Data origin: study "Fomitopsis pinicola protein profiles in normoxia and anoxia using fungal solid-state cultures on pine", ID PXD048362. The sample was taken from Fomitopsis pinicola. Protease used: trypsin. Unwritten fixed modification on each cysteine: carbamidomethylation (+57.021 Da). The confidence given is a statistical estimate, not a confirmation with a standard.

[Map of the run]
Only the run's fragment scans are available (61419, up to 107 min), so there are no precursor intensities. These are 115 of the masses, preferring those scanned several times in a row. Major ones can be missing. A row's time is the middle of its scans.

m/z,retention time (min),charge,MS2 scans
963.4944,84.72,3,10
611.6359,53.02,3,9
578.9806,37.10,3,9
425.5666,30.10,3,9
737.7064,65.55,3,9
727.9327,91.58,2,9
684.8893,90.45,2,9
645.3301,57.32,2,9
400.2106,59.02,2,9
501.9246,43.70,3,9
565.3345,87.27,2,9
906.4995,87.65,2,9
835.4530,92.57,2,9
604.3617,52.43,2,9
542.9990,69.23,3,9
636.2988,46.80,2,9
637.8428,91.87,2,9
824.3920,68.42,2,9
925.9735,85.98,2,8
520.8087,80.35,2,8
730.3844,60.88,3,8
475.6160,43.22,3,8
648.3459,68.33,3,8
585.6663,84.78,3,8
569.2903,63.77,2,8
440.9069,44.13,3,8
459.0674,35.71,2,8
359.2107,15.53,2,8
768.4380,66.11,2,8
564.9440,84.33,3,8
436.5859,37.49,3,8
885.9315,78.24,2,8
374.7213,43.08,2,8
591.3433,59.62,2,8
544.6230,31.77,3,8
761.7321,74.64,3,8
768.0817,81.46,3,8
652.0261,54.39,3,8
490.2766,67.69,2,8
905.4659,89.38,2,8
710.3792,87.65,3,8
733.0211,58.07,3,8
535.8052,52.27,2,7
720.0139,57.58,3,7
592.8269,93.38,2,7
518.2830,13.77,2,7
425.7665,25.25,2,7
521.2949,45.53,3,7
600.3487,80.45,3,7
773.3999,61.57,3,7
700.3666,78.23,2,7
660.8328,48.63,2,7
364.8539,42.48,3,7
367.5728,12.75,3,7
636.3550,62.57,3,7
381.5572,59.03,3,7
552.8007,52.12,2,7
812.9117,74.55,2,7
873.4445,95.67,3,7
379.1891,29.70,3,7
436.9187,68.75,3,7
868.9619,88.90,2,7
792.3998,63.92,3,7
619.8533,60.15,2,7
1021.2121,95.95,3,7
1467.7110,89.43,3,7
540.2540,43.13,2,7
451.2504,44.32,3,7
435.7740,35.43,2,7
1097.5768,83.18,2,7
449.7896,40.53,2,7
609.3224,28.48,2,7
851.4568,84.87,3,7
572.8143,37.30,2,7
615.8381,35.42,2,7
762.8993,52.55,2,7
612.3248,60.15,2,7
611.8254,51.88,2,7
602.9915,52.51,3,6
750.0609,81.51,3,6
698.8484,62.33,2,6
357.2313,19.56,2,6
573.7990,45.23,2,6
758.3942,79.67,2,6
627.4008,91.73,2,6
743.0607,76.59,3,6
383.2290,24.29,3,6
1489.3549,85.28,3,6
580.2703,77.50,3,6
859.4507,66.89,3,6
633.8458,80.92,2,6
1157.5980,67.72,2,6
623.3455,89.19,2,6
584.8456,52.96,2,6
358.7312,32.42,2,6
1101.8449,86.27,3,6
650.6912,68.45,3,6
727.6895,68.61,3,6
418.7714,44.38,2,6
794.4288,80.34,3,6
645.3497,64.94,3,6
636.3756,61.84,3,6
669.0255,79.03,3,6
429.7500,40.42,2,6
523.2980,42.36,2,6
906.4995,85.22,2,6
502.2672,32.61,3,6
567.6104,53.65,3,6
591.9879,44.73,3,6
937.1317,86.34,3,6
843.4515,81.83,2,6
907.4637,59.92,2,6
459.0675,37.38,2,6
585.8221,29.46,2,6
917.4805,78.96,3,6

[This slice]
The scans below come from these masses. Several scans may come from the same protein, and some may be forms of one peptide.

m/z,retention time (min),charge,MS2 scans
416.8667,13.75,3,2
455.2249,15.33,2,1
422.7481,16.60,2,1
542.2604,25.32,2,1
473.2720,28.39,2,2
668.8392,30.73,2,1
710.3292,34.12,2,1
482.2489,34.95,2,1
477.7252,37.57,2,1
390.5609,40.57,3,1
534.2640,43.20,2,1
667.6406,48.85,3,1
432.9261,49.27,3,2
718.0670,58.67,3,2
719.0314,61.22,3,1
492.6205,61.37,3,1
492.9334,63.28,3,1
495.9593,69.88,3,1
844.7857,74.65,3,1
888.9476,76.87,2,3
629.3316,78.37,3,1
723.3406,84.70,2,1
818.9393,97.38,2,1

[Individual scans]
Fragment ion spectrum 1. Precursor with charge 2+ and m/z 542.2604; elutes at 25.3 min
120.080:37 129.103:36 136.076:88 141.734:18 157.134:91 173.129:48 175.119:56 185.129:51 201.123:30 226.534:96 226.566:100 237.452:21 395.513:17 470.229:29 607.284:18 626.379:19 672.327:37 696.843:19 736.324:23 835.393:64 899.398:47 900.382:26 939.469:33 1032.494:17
Candidate: ALYEEM(+15.99)GVR
Chance of being right: 99%
Alternatives: none
Protein: (2E,6E)-farnesyl diphosphate synthase (FOMPIDRAFT_1015216, S8FWU0, Fomitopsis schrenkii)
Annotated peaks:
- 157.134: a2
- 136.076: immonium Y
- 835.393: y7-CH4SO
- 175.119: y1
- 185.129: b2
- 899.398: y7
- 736.324: y6
- 607.284: y5

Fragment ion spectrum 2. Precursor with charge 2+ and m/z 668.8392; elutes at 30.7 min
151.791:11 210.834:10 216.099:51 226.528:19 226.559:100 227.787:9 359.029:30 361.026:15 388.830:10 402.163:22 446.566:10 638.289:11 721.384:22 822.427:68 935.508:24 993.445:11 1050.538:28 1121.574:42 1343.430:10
Candidate: SQADITSSTASLR
Chance of being right: 90%
Alternatives: none
Protein: RING-type E3 ubiquitin transferase (FOMPIDRAFT_1045367, S8FW30, Fomitopsis schrenkii)
Annotated peaks:
- 822.427: y8
- 216.099: b2
- 1121.574: y11
- 1050.538: y10
- 935.508: y9
- 402.163: b4
- 721.384: y7

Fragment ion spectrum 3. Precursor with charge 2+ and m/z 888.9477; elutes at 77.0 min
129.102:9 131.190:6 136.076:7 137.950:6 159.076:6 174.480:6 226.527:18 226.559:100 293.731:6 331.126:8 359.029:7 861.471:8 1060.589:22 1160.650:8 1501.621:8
Candidate: not identified

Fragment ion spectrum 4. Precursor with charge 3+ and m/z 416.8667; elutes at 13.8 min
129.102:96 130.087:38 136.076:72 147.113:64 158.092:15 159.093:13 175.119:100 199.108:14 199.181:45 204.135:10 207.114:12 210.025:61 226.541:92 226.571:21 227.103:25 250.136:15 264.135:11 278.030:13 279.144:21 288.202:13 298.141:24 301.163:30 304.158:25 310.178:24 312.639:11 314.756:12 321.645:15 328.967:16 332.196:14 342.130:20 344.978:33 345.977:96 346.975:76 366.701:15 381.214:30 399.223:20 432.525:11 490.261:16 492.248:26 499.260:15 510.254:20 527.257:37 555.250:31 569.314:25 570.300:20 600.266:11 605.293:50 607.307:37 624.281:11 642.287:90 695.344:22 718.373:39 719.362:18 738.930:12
Candidate: SGRPEDPEAYK
Chance of being right: 99%
Alternatives: none
Protein: AB hydrolase-1 domain-containing protein (FOMPIDRAFT_1050053, S8E5K1, Fomitopsis schrenkii)
Annotated peaks:
- 129.102: y1-H2O
- 642.287: b6
- 136.076: immonium Y
- 147.113: y1
- 130.087: y1-NH3
- 527.257: b5
- 607.307: y5
- 301.163: b3
- 381.214: y3
- 492.248: y4-H2O
- 304.158: y5^2
- 310.178: y2
- 298.141: int PEA
- 510.254: y4
- 342.130: int PED
- 321.645: b6^2
- 499.260: a5
- 264.135: b5^2
- 624.281: b6-H2O
- 312.639: b6-H2O^2

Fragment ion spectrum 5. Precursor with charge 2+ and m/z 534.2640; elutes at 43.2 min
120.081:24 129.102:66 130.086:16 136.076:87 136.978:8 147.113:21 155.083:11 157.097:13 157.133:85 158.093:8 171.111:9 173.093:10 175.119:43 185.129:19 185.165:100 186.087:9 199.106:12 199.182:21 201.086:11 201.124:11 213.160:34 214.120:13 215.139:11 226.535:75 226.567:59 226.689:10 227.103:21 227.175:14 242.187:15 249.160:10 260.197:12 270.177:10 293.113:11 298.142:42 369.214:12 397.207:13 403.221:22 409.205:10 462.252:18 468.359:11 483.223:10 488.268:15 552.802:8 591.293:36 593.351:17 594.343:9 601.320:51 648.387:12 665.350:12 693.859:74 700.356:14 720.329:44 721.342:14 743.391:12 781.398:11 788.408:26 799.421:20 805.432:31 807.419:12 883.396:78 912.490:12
Against scan 1, this peptide measures about 15.99 Da lighter. Recurring here: that scan's b2 and y1. Moved by the same mass: scan 1's y5 to 591.293, y6 to 720.329, y7 to 883.396.
Candidate: ALYEEMGVR
Chance of being right: 99%
Alternatives: none
Protein: (2E,6E)-farnesyl diphosphate synthase (FOMPIDRAFT_1015216, S8FWU0, Fomitopsis schrenkii)
Annotated peaks:
- 136.076: immonium Y
- 157.133: a2
- 883.396: y7
- 720.329: y6
- 175.119: y1
- 591.293: y5
- 185.129: b2
- 462.252: y4
- 158.093: y1-NH3

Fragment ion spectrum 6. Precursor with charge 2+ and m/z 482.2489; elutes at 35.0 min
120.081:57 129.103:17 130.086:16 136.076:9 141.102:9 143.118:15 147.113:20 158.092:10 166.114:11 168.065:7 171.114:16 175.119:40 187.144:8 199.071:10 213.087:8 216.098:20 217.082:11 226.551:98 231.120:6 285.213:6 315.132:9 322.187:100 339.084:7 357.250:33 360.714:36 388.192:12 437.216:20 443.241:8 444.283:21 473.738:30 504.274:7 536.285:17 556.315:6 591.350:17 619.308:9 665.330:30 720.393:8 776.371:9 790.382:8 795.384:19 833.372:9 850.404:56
Candidate: LGQEVDFR
Chance of being right: 99%
Alternatives: none
Protein: PARP-type domain-containing protein (FOMPIDRAFT_1038644, S8DV25, Fomitopsis schrenkii)
Annotated peaks:
- 322.187: y2
- 120.081: immonium F
- 850.404: y7
- 175.119: y1
- 473.738: p-NH3^2
- 665.330: y5
- 437.216: y3
- 536.285: y4
- 171.114: b2
- 143.118: a2
- 388.192: y6-H2O^2
- 158.092: y1-NH3
- 315.132: int GQE

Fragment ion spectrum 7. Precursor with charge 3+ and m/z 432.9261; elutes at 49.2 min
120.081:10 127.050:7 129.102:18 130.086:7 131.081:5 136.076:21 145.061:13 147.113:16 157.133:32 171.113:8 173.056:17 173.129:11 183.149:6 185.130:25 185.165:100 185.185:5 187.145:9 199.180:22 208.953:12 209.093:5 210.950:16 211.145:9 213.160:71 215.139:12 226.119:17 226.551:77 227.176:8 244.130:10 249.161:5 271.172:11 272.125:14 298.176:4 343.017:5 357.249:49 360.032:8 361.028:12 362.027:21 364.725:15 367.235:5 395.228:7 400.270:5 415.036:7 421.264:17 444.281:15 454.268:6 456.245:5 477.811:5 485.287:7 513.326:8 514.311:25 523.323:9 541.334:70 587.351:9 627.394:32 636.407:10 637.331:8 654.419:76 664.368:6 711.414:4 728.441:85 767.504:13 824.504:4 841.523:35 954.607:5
Candidate: DGVALITLNRPK
Chance of being right: 99%
Alternatives: none
Protein: Probable enoyl-CoA hydratase, mitochondrial (FOMPIDRAFT_1026546, S8F3B0, Fomitopsis schrenkii)
Annotated peaks:
- 728.441: y6
- 841.523: y7
- 627.394: y5
- 514.311: y4
- 129.102: y1-H2O
- 173.056: b2
- 421.264: y7^2
- 147.113: y1
- 364.725: y6^2
- 272.125: b3
- 145.061: a2
- 244.130: a3
- 513.326: y9^2
- 485.287: int TLNR
- 130.086: y1-NH3
- 400.270: y3
- 456.245: b5
- 477.811: y8^2
- 954.607: y8
- 824.504: y7-NH3
- 711.414: y6-NH3

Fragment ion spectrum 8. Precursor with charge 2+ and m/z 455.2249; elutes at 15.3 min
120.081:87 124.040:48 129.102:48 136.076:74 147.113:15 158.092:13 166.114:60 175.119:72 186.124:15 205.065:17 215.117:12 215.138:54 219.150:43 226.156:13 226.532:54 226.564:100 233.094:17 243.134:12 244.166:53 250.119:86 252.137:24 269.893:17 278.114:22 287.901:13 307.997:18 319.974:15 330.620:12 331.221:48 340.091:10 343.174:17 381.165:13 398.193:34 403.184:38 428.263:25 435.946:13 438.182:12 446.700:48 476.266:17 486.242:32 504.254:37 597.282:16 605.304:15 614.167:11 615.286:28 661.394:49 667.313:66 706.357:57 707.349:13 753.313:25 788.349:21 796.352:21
Candidate: LEYANSGR
Chance of being right: 95%
Alternatives: none
Protein: PARP-type domain-containing protein (FOMPIDRAFT_1038644, S8DV25, Fomitopsis schrenkii)
Annotated peaks:
- 136.076: immonium Y
- 175.119: y1
- 667.313: y6
- 215.138: a2
- 504.254: y5
- 486.242: y5-H2O
- 796.352: y7
- 158.092: y1-NH3
- 243.134: b2
- 215.117: y2-NH3

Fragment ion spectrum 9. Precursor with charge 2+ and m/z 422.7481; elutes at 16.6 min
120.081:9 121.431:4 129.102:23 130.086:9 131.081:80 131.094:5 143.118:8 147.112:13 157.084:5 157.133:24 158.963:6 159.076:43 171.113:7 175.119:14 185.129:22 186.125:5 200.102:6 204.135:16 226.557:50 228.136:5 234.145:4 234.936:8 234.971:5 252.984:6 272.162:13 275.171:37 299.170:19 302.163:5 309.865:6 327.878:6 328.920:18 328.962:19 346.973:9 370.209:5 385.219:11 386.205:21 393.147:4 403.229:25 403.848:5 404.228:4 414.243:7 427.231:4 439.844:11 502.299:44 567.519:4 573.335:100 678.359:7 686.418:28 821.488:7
Candidate: SAIAVQAGK
Chance of being right: 99%
Alternatives: none
Protein: Probable enoyl-CoA hydratase, mitochondrial (FOMPIDRAFT_1026546, S8F3B0, Fomitopsis schrenkii)
Annotated peaks:
- 573.335: y6
- 131.081: a2
- 502.299: y5
- 159.076: b2
- 275.171: y3
- 686.418: y7
- 403.229: y4
- 157.133: int AI-CO
- 129.102: y1-H2O
- 185.129: int AI
- 386.205: y4-NH3
- 299.170: int AVQ
- 204.135: y2
- 147.112: y1
- 272.162: b3
- 385.219: y4-H2O
- 130.086: y1-NH3
- 143.118: int AV-CO
- 171.113: int AV
- 200.102: int QA
- 186.125: y2-H2O
- 370.209: int AVQA
- 228.136: int VQ

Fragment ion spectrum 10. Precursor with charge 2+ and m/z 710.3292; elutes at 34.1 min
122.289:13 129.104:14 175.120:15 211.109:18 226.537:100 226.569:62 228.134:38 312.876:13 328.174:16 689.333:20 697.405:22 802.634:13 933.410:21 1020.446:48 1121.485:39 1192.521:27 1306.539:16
Candidate: INATSDEAEQWR
Chance of being right: 99%
Alternatives: none
Protein: RING-type E3 ubiquitin transferase (FOMPIDRAFT_1045367, S8FW30, Fomitopsis schrenkii)
Annotated peaks:
- 1020.446: y8
- 1121.485: y9
- 228.134: b2
- 1192.521: y10
- 933.410: y7
- 689.333: y5
- 211.109: b2-NH3
- 175.120: y1

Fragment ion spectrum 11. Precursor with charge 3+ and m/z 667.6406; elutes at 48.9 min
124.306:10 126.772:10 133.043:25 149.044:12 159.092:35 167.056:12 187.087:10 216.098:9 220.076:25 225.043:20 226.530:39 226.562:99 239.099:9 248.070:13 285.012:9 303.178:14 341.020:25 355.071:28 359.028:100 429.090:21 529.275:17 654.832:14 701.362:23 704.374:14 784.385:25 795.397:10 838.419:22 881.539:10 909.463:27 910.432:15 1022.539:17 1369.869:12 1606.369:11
Candidate: CSWCVNTALAHATPEQR
Chance of being right: 99%
Alternatives: none
Protein: (2E,6E)-farnesyl diphosphate synthase (FOMPIDRAFT_1015216, S8FWU0, Fomitopsis schrenkii)
Annotated peaks:
- 159.092: immonium W
- 909.463: y8
- 133.043: a1
- 220.076: a2
- 784.385: y14^2
- 701.362: y6
- 838.419: y7
- 1022.539: y9
- 529.275: y4
- 303.178: y2
- 654.832: y12^2
- 704.374: y13^2
- 248.070: b2

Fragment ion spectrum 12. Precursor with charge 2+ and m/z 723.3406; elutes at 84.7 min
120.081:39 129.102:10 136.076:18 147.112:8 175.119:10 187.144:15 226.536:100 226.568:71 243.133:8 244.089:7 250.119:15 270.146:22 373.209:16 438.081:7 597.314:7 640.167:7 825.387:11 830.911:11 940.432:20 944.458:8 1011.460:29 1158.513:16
Candidate: SSLFADDFASVMR
Chance of being right: 90%
Alternatives: none
Protein: AB hydrolase-1 domain-containing protein (FOMPIDRAFT_1050053, S8E5K1, Fomitopsis schrenkii)
Annotated peaks:
- 120.081: immonium F
- 1011.460: y9
- 270.146: b3-H2O
- 940.432: y8
- 1158.513: y10
- 825.387: y7
- 175.119: y1

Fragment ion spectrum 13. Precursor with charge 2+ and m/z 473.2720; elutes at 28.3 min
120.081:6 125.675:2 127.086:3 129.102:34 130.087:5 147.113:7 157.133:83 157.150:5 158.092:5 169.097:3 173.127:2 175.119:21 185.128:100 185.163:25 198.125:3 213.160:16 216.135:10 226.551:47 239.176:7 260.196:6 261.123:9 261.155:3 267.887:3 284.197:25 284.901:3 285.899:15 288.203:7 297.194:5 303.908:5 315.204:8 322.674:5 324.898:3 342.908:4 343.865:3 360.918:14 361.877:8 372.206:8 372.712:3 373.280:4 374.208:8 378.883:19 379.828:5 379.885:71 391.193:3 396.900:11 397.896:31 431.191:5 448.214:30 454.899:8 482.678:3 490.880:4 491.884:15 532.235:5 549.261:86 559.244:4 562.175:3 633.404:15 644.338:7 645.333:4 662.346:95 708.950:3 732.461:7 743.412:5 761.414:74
Candidate: ALVLTGSER
Chance of being right: 99%
Alternatives: none
Protein: Probable enoyl-CoA hydratase, mitochondrial (FOMPIDRAFT_1026546, S8F3B0, Fomitopsis schrenkii)
Annotated peaks:
- 185.128: b2
- 662.346: y6
- 549.261: y5
- 157.133: a2
- 761.414: y7
- 448.214: y4
- 185.163: int LV-CO
- 284.197: b3
- 175.119: y1
- 213.160: int LV
- 372.206: y7-H2O^2
- 644.338: y6-H2O
- 532.235: y5-NH3
- 431.191: y4-NH3
- 322.674: y6-H2O^2
- 158.092: y1-NH3
- 391.193: y3

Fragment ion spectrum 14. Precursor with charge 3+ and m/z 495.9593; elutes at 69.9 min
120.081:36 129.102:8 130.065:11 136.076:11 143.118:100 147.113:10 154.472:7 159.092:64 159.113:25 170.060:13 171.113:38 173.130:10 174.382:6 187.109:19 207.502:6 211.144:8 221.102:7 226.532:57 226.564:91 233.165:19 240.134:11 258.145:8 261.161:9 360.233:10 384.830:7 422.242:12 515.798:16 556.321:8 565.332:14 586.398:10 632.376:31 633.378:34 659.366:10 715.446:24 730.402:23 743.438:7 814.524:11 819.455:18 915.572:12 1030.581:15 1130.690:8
Candidate: GLSVVDTVEILKGR
Chance of being right: 99%
Alternatives: none
Protein: (2E,6E)-farnesyl diphosphate synthase (FOMPIDRAFT_1015216, S8FWU0, Fomitopsis schrenkii)
Annotated peaks:
- 143.118: a2
- 171.113: b2
- 715.446: y6
- 515.798: y9^2
- 1030.581: y9
- 565.332: y10^2
- 915.572: y8
- 814.524: y7
- 240.134: b3-H2O
- 360.233: y3
- 586.398: y5
- 258.145: b3
- 556.321: y10-H2O^2
- 743.438: p^2

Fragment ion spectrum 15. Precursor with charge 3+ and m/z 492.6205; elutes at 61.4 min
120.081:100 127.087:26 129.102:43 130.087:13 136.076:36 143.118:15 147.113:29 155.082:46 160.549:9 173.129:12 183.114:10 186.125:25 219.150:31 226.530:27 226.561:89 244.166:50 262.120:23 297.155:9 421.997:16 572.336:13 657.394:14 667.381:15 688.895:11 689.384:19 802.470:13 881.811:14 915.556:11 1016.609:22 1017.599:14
Candidate: VFNVTLIKDVAEK
Chance of being right: 99%
Alternatives: none
Protein: RING-type E3 ubiquitin transferase (FOMPIDRAFT_1045367, S8FW30, Fomitopsis schrenkii)
Annotated peaks:
- 120.081: immonium F
- 129.102: y1-H2O
- 219.150: a2
- 147.113: y1
- 1016.609: y9
- 689.384: y6
- 802.470: y7
- 130.087: y1-NH3
- 688.895: y12^2

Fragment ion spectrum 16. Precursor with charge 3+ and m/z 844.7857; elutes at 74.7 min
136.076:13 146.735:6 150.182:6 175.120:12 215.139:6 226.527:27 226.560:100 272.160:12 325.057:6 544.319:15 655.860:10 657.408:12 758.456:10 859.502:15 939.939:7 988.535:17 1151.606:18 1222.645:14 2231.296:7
Candidate: SAIAVQAGKEAVNAAYETTLAQGLR
Chance of being right: 90%
Alternatives: none
Protein: Probable enoyl-CoA hydratase, mitochondrial (FOMPIDRAFT_1026546, S8F3B0, Fomitopsis schrenkii)
Annotated peaks:
- 1151.606: y10
- 988.535: y9
- 544.319: y5
- 859.502: y8
- 1222.645: y11
- 136.076: immonium Y
- 657.408: y6
- 272.160: b3
- 175.120: y1
- 758.456: y7
- 655.860: b14^2
- 215.139: int TL

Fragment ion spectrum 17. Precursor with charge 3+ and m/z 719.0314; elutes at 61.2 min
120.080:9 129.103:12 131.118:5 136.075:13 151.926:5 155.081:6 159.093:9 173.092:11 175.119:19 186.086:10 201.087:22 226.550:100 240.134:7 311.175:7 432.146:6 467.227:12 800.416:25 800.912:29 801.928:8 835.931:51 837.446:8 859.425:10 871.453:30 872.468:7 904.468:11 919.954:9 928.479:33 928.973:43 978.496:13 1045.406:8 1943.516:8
Candidate: EAVNAAYETTLAQGLRYER
Chance of being right: 90%
Alternatives: none
Protein: Probable enoyl-CoA hydratase, mitochondrial (FOMPIDRAFT_1026546, S8F3B0, Fomitopsis schrenkii)
Annotated peaks:
- 835.931: y14^2
- 928.973: y16^2 iso1
- 928.479: y16^2
- 871.453: y15^2
- 800.912: y13^2 iso1
- 800.416: y13^2
- 201.087: b2
- 175.119: y1
- 136.075: immonium Y
- 467.227: y3
- 904.468: y7-NH3
- 173.092: a2
- 186.086: int NA
- 919.954: y16-NH3^2

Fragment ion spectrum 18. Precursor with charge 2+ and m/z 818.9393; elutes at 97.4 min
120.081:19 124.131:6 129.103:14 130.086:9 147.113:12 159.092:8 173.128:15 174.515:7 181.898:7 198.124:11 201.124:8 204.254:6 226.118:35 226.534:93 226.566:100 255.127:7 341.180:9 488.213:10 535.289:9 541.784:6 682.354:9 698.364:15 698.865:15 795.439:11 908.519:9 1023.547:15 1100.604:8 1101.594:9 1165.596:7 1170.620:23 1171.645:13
Candidate: AGLPQFDILFGPAYK
Chance of being right: 99%
Alternatives: none
Protein: orotate phosphoribosyltransferase (FOMPIDRAFT_1129505, S8FEN7, Fomitopsis schrenkii)
Annotated peaks:
- 226.118: int GPA
- 1170.620: y10
- 120.081: immonium F
- 698.865: y12^2 iso1
- 1023.547: y9
- 698.364: y12^2
- 129.103: y1-H2O
- 147.113: y1
- 795.439: y7
- 488.213: int PQFD
- 130.086: y1-NH3
- 908.519: y8
- 682.354: y6
- 535.289: y5

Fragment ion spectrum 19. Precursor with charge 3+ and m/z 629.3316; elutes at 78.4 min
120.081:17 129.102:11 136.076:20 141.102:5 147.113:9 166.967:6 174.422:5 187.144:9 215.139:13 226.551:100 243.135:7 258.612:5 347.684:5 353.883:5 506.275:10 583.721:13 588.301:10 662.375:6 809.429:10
Candidate: none found

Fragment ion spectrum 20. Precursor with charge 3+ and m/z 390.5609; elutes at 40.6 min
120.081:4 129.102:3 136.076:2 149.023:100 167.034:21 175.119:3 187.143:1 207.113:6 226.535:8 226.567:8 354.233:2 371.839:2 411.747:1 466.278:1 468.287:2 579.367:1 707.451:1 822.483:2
Candidate: SFLDKIYKR
Chance of being right: 99%
Alternatives: none
Protein: (2E,6E)-farnesyl diphosphate synthase (FOMPIDRAFT_1015216, S8FWU0, Fomitopsis schrenkii)
Annotated peaks:
- 207.113: a2
- 120.081: immonium F
- 175.119: y1
- 136.076: immonium Y
- 468.287: y7^2
- 822.483: y6
- 354.233: y5^2
- 411.747: y6^2
- 579.367: y4
- 466.278: y3
- 707.451: y5

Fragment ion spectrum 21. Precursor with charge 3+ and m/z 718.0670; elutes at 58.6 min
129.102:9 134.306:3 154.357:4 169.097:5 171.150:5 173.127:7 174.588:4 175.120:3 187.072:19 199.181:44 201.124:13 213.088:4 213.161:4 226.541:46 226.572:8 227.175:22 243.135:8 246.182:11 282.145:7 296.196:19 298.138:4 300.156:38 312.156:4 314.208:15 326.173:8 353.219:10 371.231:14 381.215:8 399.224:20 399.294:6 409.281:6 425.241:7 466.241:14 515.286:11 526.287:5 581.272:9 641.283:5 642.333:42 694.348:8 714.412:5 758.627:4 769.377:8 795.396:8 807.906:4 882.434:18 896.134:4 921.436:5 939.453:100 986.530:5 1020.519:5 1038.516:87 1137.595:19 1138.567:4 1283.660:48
Candidate: IISLIETVPAENSAAKPGDVK
Chance of being right: 90%
Alternatives: none
Protein: (2E,6E)-farnesyl diphosphate synthase (FOMPIDRAFT_1015216, S8FWU0, Fomitopsis schrenkii)
Annotated peaks:
- 1283.660: y13
- 199.181: a2
- 642.333: y13^2
- 227.175: b2
- 296.196: b3-H2O
- 314.208: b3
- 515.286: y5
- 246.182: y2
- 129.102: y1-H2O
- 409.281: b4-H2O
- 714.412: y7
- 986.530: y10
- 298.138: int PAE

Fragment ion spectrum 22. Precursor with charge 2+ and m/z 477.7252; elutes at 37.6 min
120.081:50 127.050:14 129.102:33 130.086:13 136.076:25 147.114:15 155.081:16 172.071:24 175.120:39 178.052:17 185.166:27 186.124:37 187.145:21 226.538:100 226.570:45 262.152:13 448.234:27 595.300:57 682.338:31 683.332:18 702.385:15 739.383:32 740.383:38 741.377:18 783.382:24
Candidate: GNTSFSWR
Chance of being right: 99%
Alternatives: none
Protein: PARP-type domain-containing protein (FOMPIDRAFT_1038644, S8DV25, Fomitopsis schrenkii)
Annotated peaks:
- 595.300: y4
- 120.081: immonium F
- 175.120: y1
- 682.338: y5
- 448.234: y3
- 783.382: y6
- 172.071: b2

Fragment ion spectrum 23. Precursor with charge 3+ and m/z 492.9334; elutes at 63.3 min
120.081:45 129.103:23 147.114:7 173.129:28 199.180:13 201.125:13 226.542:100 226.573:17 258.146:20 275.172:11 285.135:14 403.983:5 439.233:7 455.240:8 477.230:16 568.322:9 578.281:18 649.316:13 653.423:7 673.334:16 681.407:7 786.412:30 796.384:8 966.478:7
Candidate: LLFHGLFATSDQK
Chance of being right: 99%
Alternatives: none
Protein: Probable enoyl-CoA hydratase, mitochondrial (FOMPIDRAFT_1026546, S8F3B0, Fomitopsis schrenkii)
Annotated peaks:
- 120.081: immonium F
- 129.103: y1-H2O
- 258.146: y2-NH3
- 578.281: y5
- 477.230: y4
- 285.135: int FH
- 199.180: a2
- 649.316: y6
- 275.172: y2
- 568.322: b5
- 455.240: y8^2
- 796.384: y7
- 681.407: b6
- 147.114: y1
- 966.478: y9

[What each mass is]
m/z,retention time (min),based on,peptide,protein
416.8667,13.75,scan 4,SGRPEDPEAYK,AB hydrolase-1 domain-containing protein (S8E5K1)
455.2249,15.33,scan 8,LEYANSGR,PARP-type domain-containing protein (S8DV25)
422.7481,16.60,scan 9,SAIAVQAGK,"Probable enoyl-CoA hydratase, mitochondrial (S8F3B0)"
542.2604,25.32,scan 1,ALYEEM(+15.99)GVR,"(2E,6E)-farnesyl diphosphate synthase (S8FWU0)"
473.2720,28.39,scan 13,ALVLTGSER,"Probable enoyl-CoA hydratase, mitochondrial (S8F3B0)"
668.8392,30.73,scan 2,SQADITSSTASLR,RING-type E3 ubiquitin transferase (S8FW30)
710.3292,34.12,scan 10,INATSDEAEQWR,RING-type E3 ubiquitin transferase (S8FW30)
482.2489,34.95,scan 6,LGQEVDFR,PARP-type domain-containing protein (S8DV25)
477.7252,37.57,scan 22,GNTSFSWR,PARP-type domain-containing protein (S8DV25)
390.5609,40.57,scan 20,SFLDKIYKR,"(2E,6E)-farnesyl diphosphate synthase (S8FWU0)"
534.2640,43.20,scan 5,ALYEEMGVR,"(2E,6E)-farnesyl diphosphate synthase (S8FWU0)"
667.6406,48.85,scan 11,CSWCVNTALAHATPEQR,"(2E,6E)-farnesyl diphosphate synthase (S8FWU0)"
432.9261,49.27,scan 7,DGVALITLNRPK,"Probable enoyl-CoA hydratase, mitochondrial (S8F3B0)"
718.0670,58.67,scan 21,IISLIETVPAENSAAKPGDVK,"(2E,6E)-farnesyl diphosphate synthase (S8FWU0)"
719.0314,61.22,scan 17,EAVNAAYETTLAQGLRYER,"Probable enoyl-CoA hydratase, mitochondrial (S8F3B0)"
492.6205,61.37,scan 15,VFNVTLIKDVAEK,RING-type E3 ubiquitin transferase (S8FW30)
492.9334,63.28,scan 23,LLFHGLFATSDQK,"Probable enoyl-CoA hydratase, mitochondrial (S8F3B0)"
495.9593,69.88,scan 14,GLSVVDTVEILKGR,"(2E,6E)-farnesyl diphosphate synthase (S8FWU0)"
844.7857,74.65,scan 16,SAIAVQAGKEAVNAAYETTLAQGLR,"Probable enoyl-CoA hydratase, mitochondrial (S8F3B0)"
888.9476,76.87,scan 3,unknown,-
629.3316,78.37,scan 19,unknown,-
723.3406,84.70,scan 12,SSLFADDFASVMR,AB hydrolase-1 domain-containing protein (S8E5K1)
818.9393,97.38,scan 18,AGLPQFDILFGPAYK,orotate phosphoribosyltransferase (S8FEN7)

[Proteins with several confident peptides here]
- Scans 1, 5, 11, 14, 20 and 21: 5 peptides of (2E,6E)-farnesyl diphosphate synthase (FOMPIDRAFT_1015216, S8FWU0, Fomitopsis schrenkii). These scans cover residues 58-71, 270-286, 306-314, 328-348 and 356-364 of its 366 residues.
- Scans 2, 10 and 15: 3 peptides of RING-type E3 ubiquitin transferase (FOMPIDRAFT_1045367, S8FW30, Fomitopsis schrenkii). These scans cover residues 91-103, 383-395 and 497-508 of its 1090 residues.
- Scans 4 and 12: 2 peptides of AB hydrolase-1 domain-containing protein (FOMPIDRAFT_1050053, S8E5K1, Fomitopsis schrenkii). These scans cover residues 70-93 of its 289 residues.
- Scans 6, 8 and 22: 3 peptides of PARP-type domain-containing protein (FOMPIDRAFT_1038644, S8DV25, Fomitopsis schrenkii). These scans cover residues 14-21, 50-57 and 177-184 of its 388 residues.
- Scans 7, 9, 13, 16, 17 and 23: 6 peptides of Probable enoyl-CoA hydratase, mitochondrial (FOMPIDRAFT_1026546, S8F3B0, Fomitopsis schrenkii). These scans cover residues 16-27, 55-63 and 202-242 of its 259 residues.